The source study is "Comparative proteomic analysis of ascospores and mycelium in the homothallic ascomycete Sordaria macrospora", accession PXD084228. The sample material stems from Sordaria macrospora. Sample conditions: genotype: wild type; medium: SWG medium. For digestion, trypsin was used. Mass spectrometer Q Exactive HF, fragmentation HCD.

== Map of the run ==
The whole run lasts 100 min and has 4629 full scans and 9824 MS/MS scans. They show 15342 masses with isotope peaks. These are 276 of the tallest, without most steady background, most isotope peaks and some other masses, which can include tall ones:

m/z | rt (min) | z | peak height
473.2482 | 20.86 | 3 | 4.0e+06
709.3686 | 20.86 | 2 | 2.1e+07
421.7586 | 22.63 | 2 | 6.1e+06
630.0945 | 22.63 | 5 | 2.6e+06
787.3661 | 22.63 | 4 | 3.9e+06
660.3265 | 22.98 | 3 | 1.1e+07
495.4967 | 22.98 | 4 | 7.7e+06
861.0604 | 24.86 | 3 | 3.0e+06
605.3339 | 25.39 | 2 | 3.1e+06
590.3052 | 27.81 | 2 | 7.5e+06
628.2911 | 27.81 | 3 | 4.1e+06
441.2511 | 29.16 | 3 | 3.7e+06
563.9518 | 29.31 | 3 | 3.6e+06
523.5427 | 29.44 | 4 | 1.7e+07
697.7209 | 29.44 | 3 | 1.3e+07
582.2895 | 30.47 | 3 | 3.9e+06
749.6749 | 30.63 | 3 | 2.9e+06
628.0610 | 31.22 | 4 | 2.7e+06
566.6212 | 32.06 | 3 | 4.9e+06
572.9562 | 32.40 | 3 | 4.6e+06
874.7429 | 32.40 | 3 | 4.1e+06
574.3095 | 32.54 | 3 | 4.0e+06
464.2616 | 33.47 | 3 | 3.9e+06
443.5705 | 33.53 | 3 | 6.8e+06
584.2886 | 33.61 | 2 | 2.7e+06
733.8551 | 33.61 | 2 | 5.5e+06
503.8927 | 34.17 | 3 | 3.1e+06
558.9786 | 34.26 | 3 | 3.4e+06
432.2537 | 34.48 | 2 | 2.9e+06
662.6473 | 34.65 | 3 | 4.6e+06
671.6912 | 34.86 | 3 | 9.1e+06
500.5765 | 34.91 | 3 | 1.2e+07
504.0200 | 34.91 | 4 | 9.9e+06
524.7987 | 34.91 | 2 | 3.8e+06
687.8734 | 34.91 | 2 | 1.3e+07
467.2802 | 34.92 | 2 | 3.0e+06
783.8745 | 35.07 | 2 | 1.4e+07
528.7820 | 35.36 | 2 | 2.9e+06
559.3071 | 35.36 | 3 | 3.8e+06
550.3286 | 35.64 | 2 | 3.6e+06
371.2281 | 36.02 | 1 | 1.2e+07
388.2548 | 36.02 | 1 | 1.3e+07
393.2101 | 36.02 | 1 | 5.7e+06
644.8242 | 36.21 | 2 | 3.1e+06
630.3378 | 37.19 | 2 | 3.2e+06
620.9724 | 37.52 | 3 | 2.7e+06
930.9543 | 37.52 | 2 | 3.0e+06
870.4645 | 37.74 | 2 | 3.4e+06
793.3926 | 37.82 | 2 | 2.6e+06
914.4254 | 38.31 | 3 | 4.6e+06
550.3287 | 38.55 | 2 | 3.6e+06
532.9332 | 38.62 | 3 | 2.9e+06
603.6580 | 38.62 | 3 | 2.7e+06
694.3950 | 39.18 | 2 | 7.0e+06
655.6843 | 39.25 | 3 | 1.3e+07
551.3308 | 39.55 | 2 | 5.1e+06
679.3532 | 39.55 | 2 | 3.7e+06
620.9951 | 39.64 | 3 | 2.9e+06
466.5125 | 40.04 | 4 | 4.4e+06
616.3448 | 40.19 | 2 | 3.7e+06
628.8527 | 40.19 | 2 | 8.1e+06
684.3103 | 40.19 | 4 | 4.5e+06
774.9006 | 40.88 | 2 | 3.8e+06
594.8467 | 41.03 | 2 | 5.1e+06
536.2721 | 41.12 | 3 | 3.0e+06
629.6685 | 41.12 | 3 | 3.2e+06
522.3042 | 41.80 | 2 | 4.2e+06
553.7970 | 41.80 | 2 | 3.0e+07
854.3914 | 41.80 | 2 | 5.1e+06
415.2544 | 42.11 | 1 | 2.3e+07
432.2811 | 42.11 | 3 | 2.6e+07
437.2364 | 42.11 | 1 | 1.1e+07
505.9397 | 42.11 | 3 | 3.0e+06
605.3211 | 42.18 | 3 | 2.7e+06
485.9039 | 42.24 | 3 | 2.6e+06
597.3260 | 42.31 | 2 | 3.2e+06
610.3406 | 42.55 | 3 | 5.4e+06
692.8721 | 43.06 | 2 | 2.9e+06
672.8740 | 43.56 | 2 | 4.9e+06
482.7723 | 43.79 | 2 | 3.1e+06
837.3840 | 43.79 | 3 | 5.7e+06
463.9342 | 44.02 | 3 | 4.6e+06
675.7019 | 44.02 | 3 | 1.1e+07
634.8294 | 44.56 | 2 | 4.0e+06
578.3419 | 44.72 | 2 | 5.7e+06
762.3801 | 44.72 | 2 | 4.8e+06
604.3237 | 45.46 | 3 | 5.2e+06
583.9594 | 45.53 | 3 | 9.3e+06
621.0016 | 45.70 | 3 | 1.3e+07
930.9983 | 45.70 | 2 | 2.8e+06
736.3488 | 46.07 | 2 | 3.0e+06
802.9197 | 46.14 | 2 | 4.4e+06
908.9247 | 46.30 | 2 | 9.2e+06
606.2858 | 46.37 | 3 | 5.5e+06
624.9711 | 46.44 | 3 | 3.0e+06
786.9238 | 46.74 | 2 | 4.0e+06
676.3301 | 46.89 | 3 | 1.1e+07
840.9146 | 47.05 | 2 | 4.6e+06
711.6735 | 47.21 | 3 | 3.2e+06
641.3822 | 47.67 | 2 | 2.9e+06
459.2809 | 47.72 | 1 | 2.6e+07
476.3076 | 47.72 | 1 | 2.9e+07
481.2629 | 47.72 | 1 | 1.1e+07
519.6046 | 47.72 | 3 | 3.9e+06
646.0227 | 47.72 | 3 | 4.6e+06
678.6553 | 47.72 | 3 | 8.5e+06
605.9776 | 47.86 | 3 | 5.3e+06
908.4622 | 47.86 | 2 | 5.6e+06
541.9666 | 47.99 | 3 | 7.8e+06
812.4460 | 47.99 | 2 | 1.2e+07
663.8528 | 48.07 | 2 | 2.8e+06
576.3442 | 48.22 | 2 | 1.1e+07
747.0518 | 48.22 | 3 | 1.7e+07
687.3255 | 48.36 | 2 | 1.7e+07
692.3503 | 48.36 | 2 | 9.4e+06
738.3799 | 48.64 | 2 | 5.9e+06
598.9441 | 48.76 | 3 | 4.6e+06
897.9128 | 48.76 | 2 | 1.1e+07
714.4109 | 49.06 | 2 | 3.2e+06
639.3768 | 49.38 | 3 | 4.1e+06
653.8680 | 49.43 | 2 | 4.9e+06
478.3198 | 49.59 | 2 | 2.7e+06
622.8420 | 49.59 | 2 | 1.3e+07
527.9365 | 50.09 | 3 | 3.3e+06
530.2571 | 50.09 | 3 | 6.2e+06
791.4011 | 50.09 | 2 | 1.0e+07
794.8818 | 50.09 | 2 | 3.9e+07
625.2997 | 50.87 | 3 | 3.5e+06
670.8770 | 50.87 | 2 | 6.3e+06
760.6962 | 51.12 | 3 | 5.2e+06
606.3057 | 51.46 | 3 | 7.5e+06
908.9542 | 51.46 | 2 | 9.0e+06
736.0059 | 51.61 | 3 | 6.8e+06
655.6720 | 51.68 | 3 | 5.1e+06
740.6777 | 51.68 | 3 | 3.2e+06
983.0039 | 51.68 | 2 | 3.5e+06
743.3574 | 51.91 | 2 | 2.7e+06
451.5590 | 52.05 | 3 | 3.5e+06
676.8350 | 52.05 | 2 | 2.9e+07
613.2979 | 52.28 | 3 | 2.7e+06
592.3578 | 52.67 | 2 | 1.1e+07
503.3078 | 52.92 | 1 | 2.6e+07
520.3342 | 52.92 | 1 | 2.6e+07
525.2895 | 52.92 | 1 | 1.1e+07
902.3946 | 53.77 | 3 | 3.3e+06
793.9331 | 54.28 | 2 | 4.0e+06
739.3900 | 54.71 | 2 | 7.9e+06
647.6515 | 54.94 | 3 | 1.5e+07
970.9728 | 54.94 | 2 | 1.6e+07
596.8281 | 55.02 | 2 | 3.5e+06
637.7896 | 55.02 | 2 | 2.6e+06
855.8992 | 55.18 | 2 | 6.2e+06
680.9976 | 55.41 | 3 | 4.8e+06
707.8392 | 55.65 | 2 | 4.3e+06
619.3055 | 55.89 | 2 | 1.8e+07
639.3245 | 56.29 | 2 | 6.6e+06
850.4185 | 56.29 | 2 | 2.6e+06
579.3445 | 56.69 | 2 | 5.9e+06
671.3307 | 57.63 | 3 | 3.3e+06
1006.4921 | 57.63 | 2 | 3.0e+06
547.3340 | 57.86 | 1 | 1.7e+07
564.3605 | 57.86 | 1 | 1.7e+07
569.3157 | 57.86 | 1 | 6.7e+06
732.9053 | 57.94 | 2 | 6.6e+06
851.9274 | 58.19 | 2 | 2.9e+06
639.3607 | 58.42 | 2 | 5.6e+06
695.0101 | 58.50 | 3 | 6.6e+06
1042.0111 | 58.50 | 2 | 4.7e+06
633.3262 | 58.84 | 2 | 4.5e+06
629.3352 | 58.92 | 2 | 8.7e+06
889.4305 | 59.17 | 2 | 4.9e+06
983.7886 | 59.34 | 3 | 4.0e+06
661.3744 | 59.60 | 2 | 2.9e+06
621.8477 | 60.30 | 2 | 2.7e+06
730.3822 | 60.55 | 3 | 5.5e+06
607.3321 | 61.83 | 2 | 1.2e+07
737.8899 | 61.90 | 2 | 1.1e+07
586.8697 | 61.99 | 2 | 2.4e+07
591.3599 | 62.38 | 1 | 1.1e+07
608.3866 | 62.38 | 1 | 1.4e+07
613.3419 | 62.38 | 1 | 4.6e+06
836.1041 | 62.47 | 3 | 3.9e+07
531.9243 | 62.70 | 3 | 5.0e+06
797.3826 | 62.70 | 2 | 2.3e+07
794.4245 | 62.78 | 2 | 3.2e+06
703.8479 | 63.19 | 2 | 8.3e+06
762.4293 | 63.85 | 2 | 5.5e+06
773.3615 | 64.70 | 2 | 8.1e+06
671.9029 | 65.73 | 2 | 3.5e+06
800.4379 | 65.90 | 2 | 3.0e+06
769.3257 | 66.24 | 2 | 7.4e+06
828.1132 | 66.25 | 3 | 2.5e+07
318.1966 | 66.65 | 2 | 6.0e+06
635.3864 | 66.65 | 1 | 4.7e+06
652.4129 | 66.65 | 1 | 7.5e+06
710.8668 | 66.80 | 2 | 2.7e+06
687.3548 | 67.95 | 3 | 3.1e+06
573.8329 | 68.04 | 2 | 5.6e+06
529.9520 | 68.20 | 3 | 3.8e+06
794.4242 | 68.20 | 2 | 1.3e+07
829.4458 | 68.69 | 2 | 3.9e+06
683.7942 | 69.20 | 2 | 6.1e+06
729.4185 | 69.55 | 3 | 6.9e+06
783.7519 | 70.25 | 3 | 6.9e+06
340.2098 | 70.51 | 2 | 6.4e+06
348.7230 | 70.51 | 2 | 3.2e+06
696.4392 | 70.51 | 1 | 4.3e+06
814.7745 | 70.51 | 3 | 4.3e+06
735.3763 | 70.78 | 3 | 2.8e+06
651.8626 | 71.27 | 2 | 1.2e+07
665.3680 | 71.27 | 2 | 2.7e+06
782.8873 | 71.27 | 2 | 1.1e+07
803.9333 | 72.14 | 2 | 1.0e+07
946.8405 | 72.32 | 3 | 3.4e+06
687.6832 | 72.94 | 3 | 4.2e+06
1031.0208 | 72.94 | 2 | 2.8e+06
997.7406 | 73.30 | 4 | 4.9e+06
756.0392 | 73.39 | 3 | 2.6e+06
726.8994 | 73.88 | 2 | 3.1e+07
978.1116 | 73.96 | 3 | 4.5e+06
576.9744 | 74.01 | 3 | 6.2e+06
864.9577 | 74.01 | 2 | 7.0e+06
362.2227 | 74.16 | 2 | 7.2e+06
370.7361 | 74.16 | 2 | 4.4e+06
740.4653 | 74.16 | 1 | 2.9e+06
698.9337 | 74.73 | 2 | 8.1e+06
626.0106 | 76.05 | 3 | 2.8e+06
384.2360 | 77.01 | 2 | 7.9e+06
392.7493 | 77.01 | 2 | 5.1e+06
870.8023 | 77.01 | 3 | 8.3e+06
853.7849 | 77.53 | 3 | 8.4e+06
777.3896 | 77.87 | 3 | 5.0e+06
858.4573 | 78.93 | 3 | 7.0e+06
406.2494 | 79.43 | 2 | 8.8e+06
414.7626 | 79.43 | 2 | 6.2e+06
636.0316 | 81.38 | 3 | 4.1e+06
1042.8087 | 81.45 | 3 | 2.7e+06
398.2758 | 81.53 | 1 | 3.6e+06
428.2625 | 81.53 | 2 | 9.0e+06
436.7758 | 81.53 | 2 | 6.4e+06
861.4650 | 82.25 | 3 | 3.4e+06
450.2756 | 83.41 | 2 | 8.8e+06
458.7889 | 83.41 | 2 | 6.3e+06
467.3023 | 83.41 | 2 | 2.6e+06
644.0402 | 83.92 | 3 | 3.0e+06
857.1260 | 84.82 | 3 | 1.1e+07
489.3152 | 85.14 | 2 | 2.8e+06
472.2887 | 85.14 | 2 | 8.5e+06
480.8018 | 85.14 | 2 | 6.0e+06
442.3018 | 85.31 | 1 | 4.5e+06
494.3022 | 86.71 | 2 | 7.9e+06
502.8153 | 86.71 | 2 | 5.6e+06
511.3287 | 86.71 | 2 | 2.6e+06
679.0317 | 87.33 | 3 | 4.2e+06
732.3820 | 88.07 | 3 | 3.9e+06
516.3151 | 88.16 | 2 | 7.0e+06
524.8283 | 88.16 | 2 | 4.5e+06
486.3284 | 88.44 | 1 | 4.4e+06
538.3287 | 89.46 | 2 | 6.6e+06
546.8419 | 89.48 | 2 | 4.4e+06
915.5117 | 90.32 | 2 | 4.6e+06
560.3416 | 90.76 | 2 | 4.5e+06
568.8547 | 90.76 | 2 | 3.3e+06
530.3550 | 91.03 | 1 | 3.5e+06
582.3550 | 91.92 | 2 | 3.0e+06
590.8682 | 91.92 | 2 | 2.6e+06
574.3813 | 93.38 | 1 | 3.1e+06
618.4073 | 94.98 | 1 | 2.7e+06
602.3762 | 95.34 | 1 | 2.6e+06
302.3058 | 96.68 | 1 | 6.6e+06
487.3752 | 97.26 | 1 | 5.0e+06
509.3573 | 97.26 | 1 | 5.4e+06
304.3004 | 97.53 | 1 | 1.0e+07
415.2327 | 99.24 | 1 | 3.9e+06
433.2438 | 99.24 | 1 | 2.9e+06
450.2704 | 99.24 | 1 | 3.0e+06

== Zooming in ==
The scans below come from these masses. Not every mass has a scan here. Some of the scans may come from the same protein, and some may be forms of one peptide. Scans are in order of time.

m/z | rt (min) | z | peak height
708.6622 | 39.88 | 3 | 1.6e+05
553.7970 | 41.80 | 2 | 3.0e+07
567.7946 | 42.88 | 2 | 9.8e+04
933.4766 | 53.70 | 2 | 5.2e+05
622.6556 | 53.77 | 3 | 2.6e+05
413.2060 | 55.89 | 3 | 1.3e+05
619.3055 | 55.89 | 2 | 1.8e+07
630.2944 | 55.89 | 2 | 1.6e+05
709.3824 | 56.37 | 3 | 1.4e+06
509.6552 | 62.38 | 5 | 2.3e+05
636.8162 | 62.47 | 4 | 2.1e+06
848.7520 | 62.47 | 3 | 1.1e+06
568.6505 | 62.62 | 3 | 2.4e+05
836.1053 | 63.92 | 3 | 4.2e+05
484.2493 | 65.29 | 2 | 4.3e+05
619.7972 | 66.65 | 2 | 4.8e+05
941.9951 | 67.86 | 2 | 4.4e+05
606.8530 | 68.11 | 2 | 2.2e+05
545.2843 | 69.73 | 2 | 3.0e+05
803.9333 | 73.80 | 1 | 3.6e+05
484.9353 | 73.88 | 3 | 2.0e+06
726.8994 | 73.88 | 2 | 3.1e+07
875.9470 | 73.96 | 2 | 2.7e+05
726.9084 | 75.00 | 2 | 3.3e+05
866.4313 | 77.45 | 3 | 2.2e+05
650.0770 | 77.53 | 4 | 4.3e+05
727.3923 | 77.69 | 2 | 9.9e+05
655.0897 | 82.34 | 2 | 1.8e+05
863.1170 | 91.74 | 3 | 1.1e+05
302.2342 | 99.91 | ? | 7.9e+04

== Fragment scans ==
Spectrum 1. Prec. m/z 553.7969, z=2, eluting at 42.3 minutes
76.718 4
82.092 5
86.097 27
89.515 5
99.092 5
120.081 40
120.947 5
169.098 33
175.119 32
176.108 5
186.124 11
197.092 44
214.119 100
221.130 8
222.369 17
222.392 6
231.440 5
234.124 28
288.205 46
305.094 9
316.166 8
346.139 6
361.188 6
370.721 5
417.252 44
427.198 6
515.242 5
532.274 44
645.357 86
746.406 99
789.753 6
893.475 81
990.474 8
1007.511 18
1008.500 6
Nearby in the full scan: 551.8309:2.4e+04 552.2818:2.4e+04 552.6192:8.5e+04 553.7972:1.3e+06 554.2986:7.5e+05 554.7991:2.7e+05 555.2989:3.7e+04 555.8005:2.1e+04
Marked peaks: y1 +R (175.119) | y2 +I (288.205) | y4 +DE (532.274) | y5 +I (645.357) | y6 +T (746.406) | y7 +F (893.475) | y8 +N (1007.511) | b2 +VN (214.119) | b3 +F (361.188) | y4-NH3 (515.242) | b2-NH3 (197.092) | a2 (186.124) | imm(L/I) (86.097) | imm(F) (120.081)
Top hit: VNFTIDEIR
ID confidence: confident
Competing matches: none
From: Elongation factor 2 (SMACR_00852, A0A8S9A7J5)

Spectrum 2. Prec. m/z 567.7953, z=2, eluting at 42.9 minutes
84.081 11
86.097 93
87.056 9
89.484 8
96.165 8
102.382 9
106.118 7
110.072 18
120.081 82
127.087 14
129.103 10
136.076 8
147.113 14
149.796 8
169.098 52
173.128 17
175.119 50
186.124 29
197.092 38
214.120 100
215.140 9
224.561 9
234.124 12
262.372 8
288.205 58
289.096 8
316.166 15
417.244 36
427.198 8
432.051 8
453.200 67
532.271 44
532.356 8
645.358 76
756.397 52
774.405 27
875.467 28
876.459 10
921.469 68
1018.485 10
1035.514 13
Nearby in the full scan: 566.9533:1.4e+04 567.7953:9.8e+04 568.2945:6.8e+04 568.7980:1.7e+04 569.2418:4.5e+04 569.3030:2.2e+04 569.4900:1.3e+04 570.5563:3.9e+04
Against scan 1, the neutral mass is about 28.00 Da heavier. Shared peaks include that scan's b2, y1, y2, y4 and y5. Moved by the same mass: scan 1's y6 to 774.405, y7 to 921.469, y8 to 1035.514.
Marked peaks: y1 +R (175.119) | y2 +I (288.205) | y3 +E (417.244) | y4 +D (532.271) | y5 +I (645.358) | y6 +T(fo) (774.405) | y7 +F (921.469) | y8 +N (1035.514) | b2 +VN (214.120) | y6-H2O (756.397) | y8-NH3 (1018.485) | b2-NH3 (197.092) | a2 (186.124) | imm(L/I) (86.097) | imm(N) (87.056) | imm(F) (120.081)
Top hit: VNFT(fo)IDEIR
ID confidence: probable
Competing matches: none
From: Elongation factor 2 (SMACR_00852, A0A8S9A7J5)

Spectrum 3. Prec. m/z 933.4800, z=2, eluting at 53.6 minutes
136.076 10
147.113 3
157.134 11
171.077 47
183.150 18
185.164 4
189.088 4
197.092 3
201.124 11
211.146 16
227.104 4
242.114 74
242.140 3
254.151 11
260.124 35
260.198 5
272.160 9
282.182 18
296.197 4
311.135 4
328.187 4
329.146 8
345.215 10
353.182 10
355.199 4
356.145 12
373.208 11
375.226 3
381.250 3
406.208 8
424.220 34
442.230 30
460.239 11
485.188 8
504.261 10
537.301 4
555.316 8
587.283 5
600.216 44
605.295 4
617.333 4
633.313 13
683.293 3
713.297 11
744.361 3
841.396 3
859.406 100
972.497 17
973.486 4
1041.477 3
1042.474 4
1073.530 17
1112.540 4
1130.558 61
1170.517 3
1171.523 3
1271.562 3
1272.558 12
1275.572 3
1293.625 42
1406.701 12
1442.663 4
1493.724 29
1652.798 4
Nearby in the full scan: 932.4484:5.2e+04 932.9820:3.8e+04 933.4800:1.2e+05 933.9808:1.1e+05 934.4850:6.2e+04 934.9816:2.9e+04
Marked peaks: y1 +K (147.113) | y2 +I (260.198) | y3 +D (375.226) | y4 +E (504.261) | y5 +E (633.313) | y7 +PE (859.406) | y8 +L (972.497) | y9 +T (1073.530) | y10 +G (1130.558) | y11 +Y (1293.625) | y12 +L (1406.701) | y13 +S (1493.724) | b2 +ST (189.088) | b3 +A (260.124) | b4 +I (373.208) | b5 +S (460.239) | y7-H2O (841.396) | y10-H2O (1112.540) | b2-H2O (171.077) | b3-H2O (242.114) | b4-H2O (355.199) | b5-H2O (442.230) | b6-H2O (555.316) | a4 (345.215) | internal LP-CO (183.150) | internal IS (201.124) | internal LP (211.146) | internal PE (227.104) | internal AIS-H2O (254.151) | internal AIS (272.160) | internal PEE (356.145) | internal PEEE (485.188) | internal PEEED (600.216) | internal PEEEDI (713.297) | imm(Y) (136.076)
Top hit: STAISLYGTLPEEEDIK
ID confidence: confident
Competing matches: none
From: Elongation factor 2 (SMACR_00852, A0A8S9A7J5)

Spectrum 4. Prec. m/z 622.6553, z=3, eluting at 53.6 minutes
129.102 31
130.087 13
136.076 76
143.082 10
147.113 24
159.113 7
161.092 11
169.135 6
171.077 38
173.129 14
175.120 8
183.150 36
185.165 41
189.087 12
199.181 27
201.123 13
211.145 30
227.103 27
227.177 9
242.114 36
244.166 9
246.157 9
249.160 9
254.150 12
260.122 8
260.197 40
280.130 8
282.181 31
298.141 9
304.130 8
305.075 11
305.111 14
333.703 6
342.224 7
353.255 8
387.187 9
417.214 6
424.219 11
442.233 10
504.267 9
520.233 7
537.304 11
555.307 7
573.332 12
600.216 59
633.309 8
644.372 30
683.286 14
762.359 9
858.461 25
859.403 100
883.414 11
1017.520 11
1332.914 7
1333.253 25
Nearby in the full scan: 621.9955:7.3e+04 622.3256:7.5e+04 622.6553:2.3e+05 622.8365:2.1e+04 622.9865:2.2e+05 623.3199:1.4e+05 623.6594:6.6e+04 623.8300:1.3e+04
The same neutral mass as scan 3, at another charge and at about the same time. The peaks in common include scan 3's b2, b3, y1, y2, y4, y5 and y7.
Marked peaks: y1 +K (147.113) | y2 +I (260.197) | y4 +ED (504.267) | y5 +E (633.309) | y6 +E (762.359) | y7 +P (859.403) | b2 +ST (189.087) | b3 +A (260.122) | y1-H2O (129.102) | y1-NH3 (130.087) | b2-H2O (171.077) | b3-H2O (242.114) | b5-H2O (442.233) | a2 (161.092) | internal PEEED (600.216) | imm(Y) (136.076)
Top hit: STAISLYGTLPEEEDIK
ID confidence: confident
Competing matches: none
From: Elongation factor 2 (SMACR_00852, A0A8S9A7J5)

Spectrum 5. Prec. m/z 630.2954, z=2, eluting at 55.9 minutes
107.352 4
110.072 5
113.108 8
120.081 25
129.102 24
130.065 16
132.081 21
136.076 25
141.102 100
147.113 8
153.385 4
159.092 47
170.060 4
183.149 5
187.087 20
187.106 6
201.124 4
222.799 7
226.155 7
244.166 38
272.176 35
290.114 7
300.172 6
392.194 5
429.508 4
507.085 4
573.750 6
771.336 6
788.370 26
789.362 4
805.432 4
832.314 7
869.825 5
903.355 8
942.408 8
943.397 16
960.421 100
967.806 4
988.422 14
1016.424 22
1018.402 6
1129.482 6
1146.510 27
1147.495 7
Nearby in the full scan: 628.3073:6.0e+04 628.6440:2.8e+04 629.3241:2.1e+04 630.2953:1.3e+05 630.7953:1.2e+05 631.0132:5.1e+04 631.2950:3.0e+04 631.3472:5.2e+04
Marked peaks: y1 +K (147.113) | y2 +P (244.166) | y8 (960.421) | y9 +W (1146.510) | y9++ (573.750) | b2 +LW (300.172) | b8 (1016.424) | y1-H2O (129.102) | y2-H2O (226.155) | y8-H2O (942.408) | y8-NH3 (943.397) | y9-NH3 (1129.482) | a2 (272.176) | imm(F) (120.081) | imm(W) (159.092)
Top hit: LWGDNFFNPK + a sodium ion in place of a proton (+21.982 Da) (site open)
ID confidence: possible
Competing matches: none
From: Elongation factor 2 (SMACR_00852, A0A8S9A7J5), if the peptide is right

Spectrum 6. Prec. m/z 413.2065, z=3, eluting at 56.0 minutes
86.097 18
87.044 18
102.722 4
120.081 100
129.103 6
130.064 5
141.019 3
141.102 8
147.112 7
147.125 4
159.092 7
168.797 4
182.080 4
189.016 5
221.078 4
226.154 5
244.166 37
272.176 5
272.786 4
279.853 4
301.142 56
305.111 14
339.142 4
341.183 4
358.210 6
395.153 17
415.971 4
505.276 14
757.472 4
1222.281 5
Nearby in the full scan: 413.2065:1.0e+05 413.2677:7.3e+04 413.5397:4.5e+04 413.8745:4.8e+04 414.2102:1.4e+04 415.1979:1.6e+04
Marked peaks: y1 +K (147.112) | y2 +P (244.166) | y3 +N (358.210) | y4 +F (505.276) | y1-H2O (129.103) | y2-H2O (226.154) | y3-NH3 (341.183) | a2 (272.176) | imm(L/I) (86.097) | imm(F) (120.081) | imm(W) (159.092)
Top hit: LWGDNFFNPK
ID confidence: probable
Competing matches: none
From: Elongation factor 2 (SMACR_00852, A0A8S9A7J5)

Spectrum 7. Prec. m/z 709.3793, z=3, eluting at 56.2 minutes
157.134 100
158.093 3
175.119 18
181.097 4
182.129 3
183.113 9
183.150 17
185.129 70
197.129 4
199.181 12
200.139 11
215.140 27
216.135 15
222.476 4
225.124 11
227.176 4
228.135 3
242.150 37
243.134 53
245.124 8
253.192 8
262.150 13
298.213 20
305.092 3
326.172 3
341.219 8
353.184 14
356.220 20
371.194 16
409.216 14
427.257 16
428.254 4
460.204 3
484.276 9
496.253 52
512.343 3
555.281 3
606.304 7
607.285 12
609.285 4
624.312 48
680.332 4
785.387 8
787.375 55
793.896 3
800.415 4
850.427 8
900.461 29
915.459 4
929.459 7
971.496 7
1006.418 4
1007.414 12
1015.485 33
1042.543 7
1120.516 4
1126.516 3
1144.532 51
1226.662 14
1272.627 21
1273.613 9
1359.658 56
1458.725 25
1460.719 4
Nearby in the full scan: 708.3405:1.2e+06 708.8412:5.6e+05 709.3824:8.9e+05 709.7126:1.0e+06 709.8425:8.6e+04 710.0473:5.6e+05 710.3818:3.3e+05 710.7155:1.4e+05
Marked peaks: y1 +R (175.119) | y2 +S (262.150) | y3 +F (409.216) | y4 +S (496.253) | y5 +Q (624.312) | y6 +Y (787.375) | y7 +L (900.461) | y8 +D (1015.485) | y9 +E (1144.532) | y10 +K (1272.627) | y11 +S (1359.658) | y11++ (680.332) | y12 +V (1458.725) | y13++ +Q (793.896) | y16++ +LEL (971.496) | b2 +AL (185.129) | b3 +L (298.213) | b4 +E (427.257) | b11 (1226.662) | y1-NH3 (158.093) | y2-NH3 (245.124) | y5-H2O (606.304) | y5-NH3 (607.285) | y9-H2O (1126.516) | y13-NH3++ (785.387) | a2 (157.134) | internal LL-CO (199.181) | internal QV-CO (200.139) | internal LE-CO (215.140) | internal SK (216.135) | internal LE-H2O (225.124) | internal LL (227.176) | internal QV (228.135) | internal LQ (242.150) | internal LE (243.134) | internal LQV (341.219) | internal ELQ-H2O (353.184) | internal LLE (356.220) | internal ELQ (371.194) | internal LQVS (428.254) | internal SKED (460.204) | internal LELQ (484.276)
Top hit: ALLELQVSKEDLYQSFSR
ID confidence: confident
Competing matches: none
From: Elongation factor 2 (SMACR_00852, A0A8S9A7J5)

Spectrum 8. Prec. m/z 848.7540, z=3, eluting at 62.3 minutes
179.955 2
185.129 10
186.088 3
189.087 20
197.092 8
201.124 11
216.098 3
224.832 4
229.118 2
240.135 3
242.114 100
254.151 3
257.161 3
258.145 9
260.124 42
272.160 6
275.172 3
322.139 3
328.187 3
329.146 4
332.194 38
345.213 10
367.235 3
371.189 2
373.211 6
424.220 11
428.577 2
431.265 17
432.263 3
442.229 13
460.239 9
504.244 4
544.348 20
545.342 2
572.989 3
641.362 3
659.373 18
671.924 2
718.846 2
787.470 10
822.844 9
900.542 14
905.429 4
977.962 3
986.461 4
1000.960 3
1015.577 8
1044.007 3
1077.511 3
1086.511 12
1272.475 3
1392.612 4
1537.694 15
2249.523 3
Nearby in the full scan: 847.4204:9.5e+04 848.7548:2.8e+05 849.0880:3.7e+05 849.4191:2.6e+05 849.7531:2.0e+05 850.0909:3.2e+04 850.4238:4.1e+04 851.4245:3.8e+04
Against scan 3, this peptide measures about 678.29 Da heavier. The peaks in common include that scan's b2, b3, b4 and b5. Shifted by that mass: that scan's y7 to 1537.694 (y13 here).
Marked peaks: y2 +QK (275.172) | y3 +G (332.194) | y4 +V (431.265) | y5 +I (544.348) | y6 +D (659.373) | y7 +K (787.470) | y8 +I (900.542) | y9 +D (1015.577) | y13 (1537.694) | y17++ (986.461) | y19++ +SL (1086.511) | b2 +ST (189.087) | b3 +A (260.124) | b4 +I (373.211) | b5 +S (460.239) | b18++ (1000.960) | y2-H2O (257.161) | y2-NH3 (258.145) | y6-H2O (641.362) | y17-NH3++ (977.962) | y19-H2O++ (1077.511) | b3-H2O (242.114) | b5-H2O (442.229) | a4 (345.213) | internal AI (185.129) | internal GQ (186.088) | internal IS (201.124) | internal DI (229.118) | internal AIS-H2O (254.151) | internal AIS (272.160) | internal YGT (322.139) | internal DIV (328.187)
Top hit: STAISLYGTLPEEEDIKDIVGQK and a calcium ion in place of two protons (+37.947 Da), position not fixed by the fragments
ID confidence: probable
Competing matches: none
From: Elongation factor 2 (SMACR_00852, A0A8S9A7J5)

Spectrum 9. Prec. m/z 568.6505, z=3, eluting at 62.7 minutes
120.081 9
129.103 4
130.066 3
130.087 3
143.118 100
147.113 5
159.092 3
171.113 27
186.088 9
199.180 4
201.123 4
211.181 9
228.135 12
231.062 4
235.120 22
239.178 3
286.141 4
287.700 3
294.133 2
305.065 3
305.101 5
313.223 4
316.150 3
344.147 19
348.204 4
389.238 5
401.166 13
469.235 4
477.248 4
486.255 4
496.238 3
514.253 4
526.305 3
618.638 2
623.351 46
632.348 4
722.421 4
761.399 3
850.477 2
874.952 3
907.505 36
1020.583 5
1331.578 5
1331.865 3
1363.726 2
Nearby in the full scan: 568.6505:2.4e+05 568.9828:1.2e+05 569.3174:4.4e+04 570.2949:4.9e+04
Marked peaks: y1 +K (147.113) | y3 +LE (389.238) | y4 +H (526.305) | y5 +P (623.351) | y6 +V (722.421) | y7 +Q (850.477) | y8 +G (907.505) | y9 +I (1020.583) | y12 +DDL (1363.726) | b2 +GL (171.113) | b3 +G (228.135) | y1-H2O (129.103) | y1-NH3 (130.087) | y2-NH3++ (130.066) | a2 (143.118) | internal GQ (186.088) | internal DD (231.062) | internal PH (235.120) | internal GID (286.141) | internal IDD (344.147) | internal PHL (348.204) | internal GIDD (401.166) | internal PHLE (477.248)
Top hit: GLGIDDLIGQVPHLEK
ID confidence: confident
Competing matches: none
From: Glutamate--cysteine ligase (SMACR_03225, A0A8S8ZUE6)

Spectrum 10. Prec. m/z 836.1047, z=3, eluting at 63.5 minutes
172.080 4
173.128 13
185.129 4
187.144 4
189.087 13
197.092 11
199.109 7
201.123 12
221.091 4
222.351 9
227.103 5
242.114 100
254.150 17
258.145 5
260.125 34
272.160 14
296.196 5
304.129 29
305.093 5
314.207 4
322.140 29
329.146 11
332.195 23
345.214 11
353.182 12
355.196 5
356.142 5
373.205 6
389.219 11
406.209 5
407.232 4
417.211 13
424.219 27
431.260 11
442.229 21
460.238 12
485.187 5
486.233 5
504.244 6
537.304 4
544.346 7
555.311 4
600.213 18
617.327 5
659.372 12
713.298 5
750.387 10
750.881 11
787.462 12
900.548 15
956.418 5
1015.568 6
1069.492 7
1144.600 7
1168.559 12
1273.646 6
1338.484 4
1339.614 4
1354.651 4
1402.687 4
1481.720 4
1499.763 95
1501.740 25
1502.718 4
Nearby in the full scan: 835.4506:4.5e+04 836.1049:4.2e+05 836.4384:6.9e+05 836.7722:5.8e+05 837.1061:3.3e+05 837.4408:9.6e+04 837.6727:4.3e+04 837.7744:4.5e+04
Against scan 8, this peptide measures about 37.95 Da lighter. Shared peaks include that scan's b5, y3, y4, y5, y6, y7, y8 and y9. Moved by the same mass: that scan's y13 to 1499.763.
Marked peaks: y3 +GQK (332.195) | y4 +V (431.260) | y5 +I (544.346) | y6 +D (659.372) | y7 +K (787.462) | y8 +I (900.548) | y9 +D (1015.568) | y10 +E (1144.600) | y11 +E (1273.646) | y12 +E (1402.687) | y13 +P (1499.763) | y13++ (750.387) | b2 +ST (189.087) | b3 +A (260.125) | b4 +I (373.205) | b5 +S (460.238) | y2-NH3 (258.145) | y13-H2O (1481.720) | b3-H2O (242.114) | b4-H2O (355.196) | b5-H2O (442.229) | b6-H2O (555.311) | a4 (345.214) | internal IS-CO (173.128) | internal AI (185.129) | internal PE-CO (199.109) | internal IS (201.123) | internal YG (221.091) | internal PE (227.103) | internal AIS-H2O (254.150) | internal AIS (272.160) | internal ISL-H2O (296.196) | internal YGT-H2O (304.129) | internal ISL (314.207) | internal YGT (322.140) | internal PEE (356.142) | internal PEEE (485.187) | internal PEEED (600.213) | internal PEEEDI (713.298)
Top hit: STAISLYGTLPEEEDIKDIVGQK
ID confidence: confident
Competing matches: none
From: Elongation factor 2 (SMACR_00852, A0A8S9A7J5)

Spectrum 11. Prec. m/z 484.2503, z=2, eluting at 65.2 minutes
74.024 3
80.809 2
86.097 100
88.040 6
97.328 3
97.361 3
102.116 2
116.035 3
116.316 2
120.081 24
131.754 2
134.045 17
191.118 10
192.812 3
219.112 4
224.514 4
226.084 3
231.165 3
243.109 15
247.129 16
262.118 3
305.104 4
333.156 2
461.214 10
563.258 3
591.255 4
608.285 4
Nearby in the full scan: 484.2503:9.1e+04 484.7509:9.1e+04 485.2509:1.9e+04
Marked peaks: y1 +D (134.045) | y2 +L (247.129) | b2 +AF (219.112) | b3 +N (333.156) | b4 +Q (461.214) | b5 +F (608.285) | y1-H2O (116.035) | b5-NH3 (591.255) | a2 (191.118) | internal NQ (243.109) | internal FN (262.118) | imm(L/I) (86.097) | imm(D) (88.040) | imm(F) (120.081)
Top hit: AFNQFILD
ID confidence: confident
Competing matches: none
From: Elongation factor 2 (SMACR_00852, A0A8S9A7J5)

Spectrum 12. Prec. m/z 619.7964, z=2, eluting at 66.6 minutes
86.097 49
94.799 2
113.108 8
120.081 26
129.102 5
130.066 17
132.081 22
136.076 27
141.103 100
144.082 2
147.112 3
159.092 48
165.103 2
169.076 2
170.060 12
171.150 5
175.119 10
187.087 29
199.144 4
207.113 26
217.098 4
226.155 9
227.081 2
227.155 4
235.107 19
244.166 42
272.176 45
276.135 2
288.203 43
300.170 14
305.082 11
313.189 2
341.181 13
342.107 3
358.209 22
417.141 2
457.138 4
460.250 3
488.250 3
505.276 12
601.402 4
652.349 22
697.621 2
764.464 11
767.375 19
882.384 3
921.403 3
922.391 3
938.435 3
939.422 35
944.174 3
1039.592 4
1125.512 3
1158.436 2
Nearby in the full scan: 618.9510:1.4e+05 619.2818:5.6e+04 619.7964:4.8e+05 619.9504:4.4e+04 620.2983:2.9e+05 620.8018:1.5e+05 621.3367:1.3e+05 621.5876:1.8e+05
Against scan 6, this peptide measures about 0.98 Da heavier. The peaks in common include that scan's y1, y2, y3 and y4.
Marked peaks: y1 +K (147.112) | y2 +P (244.166) | y3 +N (358.209) | y4 +F (505.276) | y5 +F (652.349) | y6 +N(deam) (767.375) | y8 +GD (939.422) | y9 +W (1125.512) | b2 +LW (300.170) | y1-H2O (129.102) | y2-H2O (226.155) | y3-NH3 (341.181) | y4-NH3 (488.250) | y8-H2O (921.403) | y8-NH3 (922.391) | a2 (272.176) | imm(L/I) (86.097) | imm(F) (120.081) | imm(W) (159.092)
Top hit: LWGDN(deam)FFNPK
ID confidence: confident
Competing matches: none
From: Elongation factor 2 (SMACR_00852, A0A8S9A7J5)

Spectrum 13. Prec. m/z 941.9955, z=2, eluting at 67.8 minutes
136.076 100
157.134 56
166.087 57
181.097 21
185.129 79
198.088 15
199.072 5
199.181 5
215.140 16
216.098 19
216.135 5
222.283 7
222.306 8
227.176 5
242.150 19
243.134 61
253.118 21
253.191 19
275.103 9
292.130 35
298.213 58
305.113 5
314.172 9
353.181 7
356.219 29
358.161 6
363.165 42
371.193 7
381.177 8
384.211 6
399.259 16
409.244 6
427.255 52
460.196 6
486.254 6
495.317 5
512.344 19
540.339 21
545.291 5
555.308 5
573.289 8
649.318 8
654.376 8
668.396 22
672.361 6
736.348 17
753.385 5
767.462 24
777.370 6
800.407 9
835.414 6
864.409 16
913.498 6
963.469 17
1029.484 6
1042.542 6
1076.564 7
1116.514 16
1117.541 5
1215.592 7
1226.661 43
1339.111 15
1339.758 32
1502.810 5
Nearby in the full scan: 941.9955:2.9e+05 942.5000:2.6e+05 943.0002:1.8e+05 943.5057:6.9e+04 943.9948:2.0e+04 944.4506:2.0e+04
Against scan 7, the neutral mass is about 243.14 Da lighter. Recurring here: scan 7's b2, b3, b4 and b11. Moved by the same mass: that scan's y4 to 253.118 (y2 here), y5 to 381.177 (y3 here), y10 to 1029.484 (y8 here), y11 to 1116.514 (y9 here), y12 to 1215.592 (y10 here).
Marked peaks: y1 +F (166.087) | y2 +S (253.118) | y3 +Q (381.177) | y8 (1029.484) | y9 +S (1116.514) | y10 +V (1215.592) | b2 +AL (185.129) | b3 +L (298.213) | b4 +E (427.255) | b5 +L (540.339) | b6 +Q (668.396) | b7 +V (767.462) | b11 (1226.661) | b12 +L (1339.758) | b13 +Y (1502.810) | y3-H2O (363.165) | b4-H2O (409.244) | a2 (157.134) | a4 (399.259) | a5 (512.344) | internal QS-H2O (198.088) | internal LL-CO (199.181) | internal LE-CO (215.140) | internal QS (216.098) | internal SK (216.135) | internal LL (227.176) | internal LQ (242.150) | internal LE (243.134) | internal YQ (292.130) | internal ELQ-H2O (353.181) | internal LLE (356.219) | internal EDL (358.161) | internal ELQ (371.193) | internal KEDL (486.254) | imm(Y) (136.076)
Top hit: ALLELQVSKEDLYQSF
ID confidence: confident
Competing matches: none
From: Elongation factor 2 (SMACR_00852, A0A8S9A7J5)

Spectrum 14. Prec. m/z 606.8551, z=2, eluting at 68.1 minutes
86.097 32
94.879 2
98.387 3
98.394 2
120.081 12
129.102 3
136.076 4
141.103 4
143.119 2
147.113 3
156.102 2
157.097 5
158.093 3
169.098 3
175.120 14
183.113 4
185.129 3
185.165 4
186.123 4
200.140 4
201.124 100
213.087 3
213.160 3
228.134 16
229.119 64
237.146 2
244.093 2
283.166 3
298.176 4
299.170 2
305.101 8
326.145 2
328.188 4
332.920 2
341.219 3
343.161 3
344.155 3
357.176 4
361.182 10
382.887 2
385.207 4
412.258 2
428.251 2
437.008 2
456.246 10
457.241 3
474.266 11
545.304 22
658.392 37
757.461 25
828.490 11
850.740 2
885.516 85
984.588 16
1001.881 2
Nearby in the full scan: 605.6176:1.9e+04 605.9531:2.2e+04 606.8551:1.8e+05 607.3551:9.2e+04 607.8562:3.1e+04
Marked peaks: y1 +R (175.120) | y3 +GE (361.182) | y4 +I (474.266) | y5 +A (545.304) | y6 +I (658.392) | y7 +V (757.461) | y8 +A (828.490) | y9 +G (885.516) | y10 +V (984.588) | b2 +DL (229.119) | b3 +V (328.188) | b4 +G (385.207) | b5 +A (456.246) | y1-NH3 (158.093) | y3-NH3 (344.155) | y4-NH3 (457.241) | a2 (201.124) | a5 (428.251) | internal VG-CO (129.102) | internal VG (157.097) | internal IA (185.129) | internal LV-CO (185.165) | internal LV (213.160) | internal VGA (228.134) | internal LVGA (341.219) | imm(L/I) (86.097)
Top hit: DLVGAVIAIGER
ID confidence: confident
Competing matches: none
From: Glutamate--cysteine ligase (SMACR_03225, A0A8S8ZUE6)

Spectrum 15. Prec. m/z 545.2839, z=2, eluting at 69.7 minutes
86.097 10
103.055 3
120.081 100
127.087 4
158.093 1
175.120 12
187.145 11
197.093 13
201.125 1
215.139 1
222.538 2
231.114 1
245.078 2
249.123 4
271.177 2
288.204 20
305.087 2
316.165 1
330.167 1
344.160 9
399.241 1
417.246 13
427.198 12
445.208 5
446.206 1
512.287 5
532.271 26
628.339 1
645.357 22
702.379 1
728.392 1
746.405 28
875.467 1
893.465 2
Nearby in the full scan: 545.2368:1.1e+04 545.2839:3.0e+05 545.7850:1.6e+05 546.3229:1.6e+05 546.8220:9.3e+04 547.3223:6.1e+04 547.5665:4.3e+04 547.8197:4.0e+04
Compared with scan 1, this peptide measures about 17.03 Da lighter. Shared peaks include that scan's y1, y2, y4, y5, y6 and y7. Shifted by that mass: that scan's b2 to 197.093, b3 to 344.160.
Marked peaks: y1 +R (175.120) | y2 +I (288.204) | y3 +E (417.246) | y4 +D (532.271) | y5 +I (645.357) | y6 +T (746.405) | y7 +F (893.465) | b2 +VN(-nh3) (197.093) | b3 +F (344.160) | b4 +T (445.208) | y1-NH3 (158.093) | y2-NH3 (271.177) | y3-H2O (399.241) | y5-NH3 (628.339) | y6-H2O (728.392) | y7-H2O (875.467) | b4-H2O (427.198) | a3 (316.165) | internal TI-CO (187.145) | internal TI (215.139) | internal FT-H2O (231.114) | internal DE (245.078) | internal FT (249.123) | internal TID (330.167) | imm(L/I) (86.097) | imm(F) (120.081)
Top hit: VN(-nh3)FTIDEIR
ID confidence: likely
Competing matches: none
From: Elongation factor 2 (SMACR_00852, A0A8S9A7J5), if the peptide is right

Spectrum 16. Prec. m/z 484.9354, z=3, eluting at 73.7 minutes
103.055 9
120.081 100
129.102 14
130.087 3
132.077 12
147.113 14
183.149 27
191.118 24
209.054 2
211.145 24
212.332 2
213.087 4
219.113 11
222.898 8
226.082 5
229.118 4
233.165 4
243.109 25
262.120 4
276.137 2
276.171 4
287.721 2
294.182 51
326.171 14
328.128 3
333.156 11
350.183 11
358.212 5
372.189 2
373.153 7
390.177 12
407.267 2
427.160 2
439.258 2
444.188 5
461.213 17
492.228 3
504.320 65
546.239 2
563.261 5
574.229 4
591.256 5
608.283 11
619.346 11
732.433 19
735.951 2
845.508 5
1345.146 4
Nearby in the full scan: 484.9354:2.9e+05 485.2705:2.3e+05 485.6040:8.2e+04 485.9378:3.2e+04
Relative to scan 11, this peptide measures about 485.30 Da heavier. Shared peaks include scan 11's b2, b3, b4 and b5. Shifted by that mass: that scan's y1 to 619.346 (y5 here), y2 to 732.433 (y6 here).
Marked peaks: y1 +K (147.113) | y2 +F (294.182) | y3 +I (407.267) | y4 +P (504.320) | y5 +D (619.346) | y6 +L (732.433) | y7 +I (845.508) | b2 +AF (219.113) | b3 +N (333.156) | b4 +Q (461.213) | b5 +F (608.283) | y1-H2O (129.102) | y1-NH3 (130.087) | y2-H2O (276.171) | b4-NH3 (444.188) | b5-NH3 (591.256) | a2 (191.118) | internal PI-CO (183.149) | internal PI (211.145) | internal DP (213.087) | internal LD (229.118) | internal NQ (243.109) | internal FN (262.120) | internal QF (276.137) | internal LDP (326.171) | internal PIF (358.212) | internal FNQ (390.177) | internal ILDP (439.258) | imm(F) (120.081)
Top hit: AFNQFILDPIFK
ID confidence: confident
Competing matches: none
From: Elongation factor 2 (SMACR_00852, A0A8S9A7J5)

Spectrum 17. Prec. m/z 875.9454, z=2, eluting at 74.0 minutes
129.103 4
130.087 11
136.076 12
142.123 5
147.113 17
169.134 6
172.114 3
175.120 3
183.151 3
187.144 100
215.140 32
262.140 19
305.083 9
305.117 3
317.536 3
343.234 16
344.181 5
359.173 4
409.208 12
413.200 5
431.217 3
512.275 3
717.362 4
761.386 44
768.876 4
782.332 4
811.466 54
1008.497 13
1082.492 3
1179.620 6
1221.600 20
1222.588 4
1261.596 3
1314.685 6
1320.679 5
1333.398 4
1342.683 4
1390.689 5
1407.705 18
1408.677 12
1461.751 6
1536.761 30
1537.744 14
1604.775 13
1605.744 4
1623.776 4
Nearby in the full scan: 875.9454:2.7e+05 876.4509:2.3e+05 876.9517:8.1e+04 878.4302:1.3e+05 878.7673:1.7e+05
Marked peaks: none
Top hit: unassigned

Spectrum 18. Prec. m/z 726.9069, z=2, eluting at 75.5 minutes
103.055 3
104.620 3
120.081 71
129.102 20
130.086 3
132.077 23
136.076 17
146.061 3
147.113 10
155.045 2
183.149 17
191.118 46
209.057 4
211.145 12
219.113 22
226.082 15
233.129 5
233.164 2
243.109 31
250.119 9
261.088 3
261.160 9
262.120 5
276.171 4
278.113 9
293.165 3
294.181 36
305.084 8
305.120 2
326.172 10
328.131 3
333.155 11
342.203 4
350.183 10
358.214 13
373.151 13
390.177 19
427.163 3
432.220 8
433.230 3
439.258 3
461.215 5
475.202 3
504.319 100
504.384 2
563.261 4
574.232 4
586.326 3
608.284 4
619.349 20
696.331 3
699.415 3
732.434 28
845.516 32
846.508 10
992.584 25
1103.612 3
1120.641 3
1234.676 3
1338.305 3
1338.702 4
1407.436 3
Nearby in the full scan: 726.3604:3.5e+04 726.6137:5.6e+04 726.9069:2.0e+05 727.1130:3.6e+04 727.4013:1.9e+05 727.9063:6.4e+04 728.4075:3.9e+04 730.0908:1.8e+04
The same neutral mass as scan 16, in a different charge state, but 2 min later. The peaks in common include that scan's b4, b5, y1, y2, y4, y5, y6 and y7.
Marked peaks: y1 +K (147.113) | y2 +F (294.181) | y4 +PI (504.319) | y5 +D (619.349) | y6 +L (732.434) | y7 +I (845.516) | y8 +F (992.584) | y9 +Q (1120.641) | y10 +N (1234.676) | b2 +AF (219.113) | b3 +N (333.155) | b4 +Q (461.215) | b5 +F (608.284) | y1-H2O (129.102) | y1-NH3 (130.086) | y2-H2O (276.171) | y9-NH3 (1103.612) | a2 (191.118) | internal PI-CO (183.149) | internal PI (211.145) | internal FI-CO (233.164) | internal NQ (243.109) | internal FI (261.160) | internal FN (262.120) | internal LDP (326.172) | internal ILD (342.203) | internal PIF (358.214) | internal FNQ (390.177) | internal ILDP (439.258) | imm(F) (120.081)
Top hit: AFNQFILDPIFK
ID confidence: probable
Competing matches: none
From: Elongation factor 2 (SMACR_00852, A0A8S9A7J5)

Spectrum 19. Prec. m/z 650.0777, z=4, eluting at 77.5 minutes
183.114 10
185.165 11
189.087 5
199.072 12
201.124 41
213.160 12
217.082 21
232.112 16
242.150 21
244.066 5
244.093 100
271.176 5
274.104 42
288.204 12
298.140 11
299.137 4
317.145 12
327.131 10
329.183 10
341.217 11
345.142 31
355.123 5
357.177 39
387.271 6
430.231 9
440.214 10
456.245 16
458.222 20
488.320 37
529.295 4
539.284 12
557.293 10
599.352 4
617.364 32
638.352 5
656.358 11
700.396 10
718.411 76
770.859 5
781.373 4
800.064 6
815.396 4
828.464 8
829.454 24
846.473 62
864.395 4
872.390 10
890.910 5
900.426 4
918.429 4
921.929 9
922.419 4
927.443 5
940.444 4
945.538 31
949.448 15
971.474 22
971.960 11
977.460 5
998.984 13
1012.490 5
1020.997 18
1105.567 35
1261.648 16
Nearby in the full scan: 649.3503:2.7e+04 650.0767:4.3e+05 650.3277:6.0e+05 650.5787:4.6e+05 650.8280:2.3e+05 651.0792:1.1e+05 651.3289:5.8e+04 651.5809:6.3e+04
Marked peaks: y2 +LR (288.204) | y3 +V (387.271) | y4 +T (488.320) | y5 +E (617.364) | y6 +T (718.411) | y7 +Q (846.473) | y8 +V (945.538) | y9 +C(cam) (1105.567) | y11 +GV (1261.648) | y15++ (872.390) | y16++ +V (921.929) | y17++ +V (971.474) | y18++ +V (1020.997) | b2 +VT (201.124) | b6 (557.293) | b7 +V (656.358) | y2-NH3 (271.176) | y5-H2O (599.352) | y6-H2O (700.396) | y7-H2O (828.464) | y7-NH3 (829.454) | y18-NH3++ (1012.490) | b2-H2O (183.114) | b3-H2O (298.140) | b6-H2O (539.284) | b7-H2O (638.352) | a6 (529.295) | internal LV-CO (185.165) | internal TD-CO (189.087) | internal TD-H2O (199.072) | internal LV (213.160) | internal TD (217.082) | internal GAL (242.150) | internal DGA (244.093) | internal TDG (274.104) | internal VQT (329.183) | internal GALV (341.217) | internal TDGA (345.142) | internal DGAL (357.177) | internal VQTE (458.222)
Top hit: VTDGALVVVDTVEGVC(cam)VQTETVLR with a calcium ion in place of two protons (+37.947 Da) (unlocalised)
ID confidence: probable
Competing matches: none
From: Elongation factor 2 (SMACR_00852, A0A8S9A7J5)

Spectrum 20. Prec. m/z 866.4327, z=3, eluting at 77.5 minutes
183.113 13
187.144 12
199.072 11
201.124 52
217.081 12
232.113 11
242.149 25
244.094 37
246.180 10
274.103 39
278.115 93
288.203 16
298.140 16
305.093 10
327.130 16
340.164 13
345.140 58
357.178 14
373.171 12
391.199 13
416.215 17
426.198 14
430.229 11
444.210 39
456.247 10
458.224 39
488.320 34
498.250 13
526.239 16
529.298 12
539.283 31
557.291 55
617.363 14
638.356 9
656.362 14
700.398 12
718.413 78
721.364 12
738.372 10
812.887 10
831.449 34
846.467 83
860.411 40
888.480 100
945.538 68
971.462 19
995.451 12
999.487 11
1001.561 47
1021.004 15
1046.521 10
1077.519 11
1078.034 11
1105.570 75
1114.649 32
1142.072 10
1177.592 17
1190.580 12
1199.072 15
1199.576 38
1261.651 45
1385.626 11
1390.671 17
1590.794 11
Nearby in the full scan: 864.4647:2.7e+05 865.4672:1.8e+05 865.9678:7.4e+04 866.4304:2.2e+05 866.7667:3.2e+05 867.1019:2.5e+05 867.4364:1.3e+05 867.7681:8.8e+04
The same neutral mass as scan 19, in a different charge state and at about the same time. Shared peaks include scan 19's y5, y6, y7, y8, y9, y11, y17++ and y18++.
Marked peaks: y2 +LR (288.203) | y4 +TV (488.320) | y5 +E (617.363) | y6 +T (718.413) | y7 +Q (846.467) | y8 +V (945.538) | y9 +C(cam) (1105.570) | y11 +GV (1261.651) | y17++ (971.462) | y18++ +V (1021.004) | y22++ (1199.072) | b2 +VT (201.124) | b4 +DG (373.171) | b5 +A (444.210) | b6 +L (557.291) | b7 +V (656.362) | y6-H2O (700.398) | y22-NH3++ (1190.580) | b2-H2O (183.113) | b3-H2O (298.140) | b5-H2O (426.198) | b6-H2O (539.283) | b7-H2O (638.356) | a5 (416.215) | a6 (529.298) | internal TD-H2O (199.072) | internal TD (217.081) | internal GAL (242.149) | internal DGA (244.094) | internal TDG (274.103) | internal TDGA (345.140) | internal DGAL (357.178) | internal VQTE (458.224) | y22++ iso1 (1199.576)
Top hit: VTDGALVVVDTVEGVC(cam)VQTETVLR and a calcium ion in place of two protons (+37.947 Da), position not fixed by the fragments
ID confidence: probable
Competing matches: none
From: Elongation factor 2 (SMACR_00852, A0A8S9A7J5)

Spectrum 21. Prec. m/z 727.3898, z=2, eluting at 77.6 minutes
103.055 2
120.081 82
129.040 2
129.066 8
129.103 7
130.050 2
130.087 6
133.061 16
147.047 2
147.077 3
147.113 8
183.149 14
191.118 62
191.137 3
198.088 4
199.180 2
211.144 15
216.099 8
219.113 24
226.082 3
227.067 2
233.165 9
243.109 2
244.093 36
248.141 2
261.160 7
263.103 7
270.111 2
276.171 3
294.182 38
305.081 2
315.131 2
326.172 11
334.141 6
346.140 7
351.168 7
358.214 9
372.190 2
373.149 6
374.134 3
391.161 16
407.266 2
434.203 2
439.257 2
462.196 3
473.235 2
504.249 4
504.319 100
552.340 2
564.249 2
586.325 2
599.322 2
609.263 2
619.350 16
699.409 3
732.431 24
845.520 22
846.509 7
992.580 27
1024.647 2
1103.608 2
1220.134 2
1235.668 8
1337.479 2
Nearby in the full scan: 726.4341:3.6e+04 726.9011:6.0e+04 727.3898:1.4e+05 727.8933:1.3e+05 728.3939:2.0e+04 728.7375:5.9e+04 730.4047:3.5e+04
Against scan 18, the neutral mass is about 0.97 Da heavier. Recurring here: scan 18's b2, y1, y2, y4, y5, y6, y7 and y8. Shifted by that mass: scan 18's b5 to 609.263, y10 to 1235.668.
Marked peaks: y1 +K (147.113) | y2 +F (294.182) | y3 +I (407.266) | y4 +P (504.319) | y5 +D (619.350) | y6 +L (732.431) | y7 +I (845.520) | y8 +F (992.580) | y10 +N(deam)Q (1235.668) | b2 +AF (219.113) | b3 +N(deam) (334.141) | b4 +Q (462.196) | b5 +F (609.263) | y1-H2O (129.103) | y1-NH3 (130.087) | y2-H2O (276.171) | y9-NH3 (1103.608) | a2 (191.118) | a4 (434.203) | internal PI-CO (183.149) | internal PI (211.144) | internal N(deam)Q-CO (216.099) | internal FI-CO (233.165) | internal N(deam)Q (244.093) | internal FI (261.160) | internal FN(deam) (263.103) | internal LDP (326.172) | internal PIF (358.214) | internal FN(deam)Q (391.161) | internal ILDP (439.257) | internal N(deam)QFI (504.249) | imm(F) (120.081)
Top hit: AFN(deam)QFILDPIFK
ID confidence: confident
Competing matches: none
From: Elongation factor 2 (SMACR_00852, A0A8S9A7J5)

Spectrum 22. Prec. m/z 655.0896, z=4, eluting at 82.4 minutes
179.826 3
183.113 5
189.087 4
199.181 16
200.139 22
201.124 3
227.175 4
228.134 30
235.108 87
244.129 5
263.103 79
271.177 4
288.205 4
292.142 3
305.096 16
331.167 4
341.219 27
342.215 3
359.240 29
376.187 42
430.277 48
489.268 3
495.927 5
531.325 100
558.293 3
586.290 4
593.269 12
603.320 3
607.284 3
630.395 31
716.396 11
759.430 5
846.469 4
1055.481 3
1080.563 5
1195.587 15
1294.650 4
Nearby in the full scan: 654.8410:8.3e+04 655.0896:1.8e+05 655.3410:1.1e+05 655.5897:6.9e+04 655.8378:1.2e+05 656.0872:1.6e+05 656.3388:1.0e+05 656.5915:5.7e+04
Marked peaks: y2 +LR (288.205) | y3 +A (359.240) | y4 +A (430.277) | y5 +T (531.325) | y6 +V (630.395) | y7 +E (759.430) | y8 +S (846.469) | y10 +FS (1080.563) | y11 +D (1195.587) | y12 +V (1294.650) | b2 +DF (263.103) | b3 +L (376.187) | b4 +I (489.268) | b5 +N (603.320) | b6 +L (716.396) | y2-NH3 (271.177) | y3-NH3 (342.215) | b5-NH3 (586.290) | a2 (235.108) | internal VT-H2O (183.113) | internal LI-CO (199.181) | internal IN-CO (200.139) | internal VT (201.124) | internal LI (227.175) | internal IN (228.134) | internal TAA (244.129) | internal PGH (292.142) | internal LIN (341.219)
Top hit: DFLINLIDSPGHVDFSSEVTAALR as its M+1 isotope
ID confidence: confident
Competing matches: none
From: Elongation factor 2 (SMACR_00852, A0A8S9A7J5)

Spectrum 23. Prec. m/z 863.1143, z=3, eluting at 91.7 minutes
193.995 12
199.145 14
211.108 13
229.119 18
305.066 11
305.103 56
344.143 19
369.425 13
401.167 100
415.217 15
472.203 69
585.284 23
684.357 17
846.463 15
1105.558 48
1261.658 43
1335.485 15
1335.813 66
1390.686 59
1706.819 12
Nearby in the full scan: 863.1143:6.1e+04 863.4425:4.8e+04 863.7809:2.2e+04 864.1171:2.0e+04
Marked peaks: y7 (846.463) | y9 +C(cam)V (1105.558) | y11 +GV (1261.658) | y12 +E (1390.686) | b2 +(fo)-VT (229.119) | b3 +D (344.143) | b4 +G (401.167) | b5 +A (472.203) | b6 +L (585.284) | b7 +V (684.357) | y7-NH3++ (415.217) | b2-H2O (211.108) | internal VV (199.145)
Top hit: (fo)-VTDGALVVVDTVEGVC(cam)VQTETVLR
ID confidence: possible
Competing matches: none
From: Elongation factor 2 (SMACR_00852, A0A8S9A7J5), if the peptide is right

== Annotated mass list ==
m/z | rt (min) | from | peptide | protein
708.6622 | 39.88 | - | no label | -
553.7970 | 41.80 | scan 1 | VNFTIDEIR | Elongation factor 2 (A0A8S9A7J5)
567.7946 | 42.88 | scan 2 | VNFT(fo)IDEIR | Elongation factor 2 (A0A8S9A7J5)
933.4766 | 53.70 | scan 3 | STAISLYGTLPEEEDIK | Elongation factor 2 (A0A8S9A7J5)
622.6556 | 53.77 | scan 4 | STAISLYGTLPEEEDIK | Elongation factor 2 (A0A8S9A7J5)
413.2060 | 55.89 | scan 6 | LWGDNFFNPK | Elongation factor 2 (A0A8S9A7J5)
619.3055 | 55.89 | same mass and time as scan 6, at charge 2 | LWGDNFFNPK | Elongation factor 2 (A0A8S9A7J5)
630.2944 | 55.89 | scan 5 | LWGDNFFNPK, carrying a sodium ion in place of a proton (+21.982 Da) at an undetermined site (only a guess) | Elongation factor 2 (A0A8S9A7J5), if the peptide is right
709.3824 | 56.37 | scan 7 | ALLELQVSKEDLYQSFSR | Elongation factor 2 (A0A8S9A7J5)
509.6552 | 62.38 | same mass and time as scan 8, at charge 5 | STAISLYGTLPEEEDIKDIVGQK, carrying a calcium ion in place of two protons (+37.947 Da) at an undetermined site | Elongation factor 2 (A0A8S9A7J5)
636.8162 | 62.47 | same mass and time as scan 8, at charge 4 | STAISLYGTLPEEEDIKDIVGQK, carrying a calcium ion in place of two protons (+37.947 Da) at an undetermined site | Elongation factor 2 (A0A8S9A7J5)
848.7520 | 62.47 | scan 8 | STAISLYGTLPEEEDIKDIVGQK + a calcium ion in place of two protons (+37.947 Da) (site open) | Elongation factor 2 (A0A8S9A7J5)
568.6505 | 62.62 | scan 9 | GLGIDDLIGQVPHLEK | Glutamate--cysteine ligase (A0A8S8ZUE6)
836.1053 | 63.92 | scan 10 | STAISLYGTLPEEEDIKDIVGQK | Elongation factor 2 (A0A8S9A7J5)
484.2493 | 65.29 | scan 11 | AFNQFILD | Elongation factor 2 (A0A8S9A7J5)
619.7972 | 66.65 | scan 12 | LWGDN(deam)FFNPK | Elongation factor 2 (A0A8S9A7J5)
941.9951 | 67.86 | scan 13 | ALLELQVSKEDLYQSF | Elongation factor 2 (A0A8S9A7J5)
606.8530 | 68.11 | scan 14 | DLVGAVIAIGER | Glutamate--cysteine ligase (A0A8S8ZUE6)
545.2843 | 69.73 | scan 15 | VN(-nh3)FTIDEIR (uncertain) | Elongation factor 2 (A0A8S9A7J5), if the peptide is right
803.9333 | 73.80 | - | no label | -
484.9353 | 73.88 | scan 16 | AFNQFILDPIFK | Elongation factor 2 (A0A8S9A7J5)
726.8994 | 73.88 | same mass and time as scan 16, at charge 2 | AFNQFILDPIFK | Elongation factor 2 (A0A8S9A7J5)
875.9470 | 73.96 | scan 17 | no label | -
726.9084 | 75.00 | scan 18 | AFNQFILDPIFK | Elongation factor 2 (A0A8S9A7J5)
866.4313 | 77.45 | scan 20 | VTDGALVVVDTVEGVC(cam)VQTETVLR plus a calcium ion in place of two protons (+37.947 Da), site not determined | Elongation factor 2 (A0A8S9A7J5)
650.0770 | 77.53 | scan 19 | VTDGALVVVDTVEGVC(cam)VQTETVLR with a calcium ion in place of two protons (+37.947 Da) (unlocalised) | Elongation factor 2 (A0A8S9A7J5)
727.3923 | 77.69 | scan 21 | AFN(deam)QFILDPIFK | Elongation factor 2 (A0A8S9A7J5)
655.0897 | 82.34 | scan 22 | DFLINLIDSPGHVDFSSEVTAALR as its M+1 isotope | Elongation factor 2 (A0A8S9A7J5)
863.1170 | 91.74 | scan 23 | (fo)-VTDGALVVVDTVEGVC(cam)VQTETVLR (only a guess) | Elongation factor 2 (A0A8S9A7J5), if the peptide is right
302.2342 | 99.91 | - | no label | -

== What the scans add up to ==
- Scans 1, 2, 3, 4, 6, 7, 8, 10, 11, 12, 13, 16, 18, 19, 20, 21 and 22: 10 peptides of Elongation factor 2 (SMACR_00852, A0A8S9A7J5). These scans cover residues 2-10, 72-94, 99-146, 165-182, 246-255 and 273-284 of its 844 residues. Scans 5, 15 and 23 may belong here too.
- Scans 9 and 14: 2 peptides of Glutamate--cysteine ligase (SMACR_03225, A0A8S8ZUE6). These scans cover residues 657-668 and 672-687 of its 729 residues.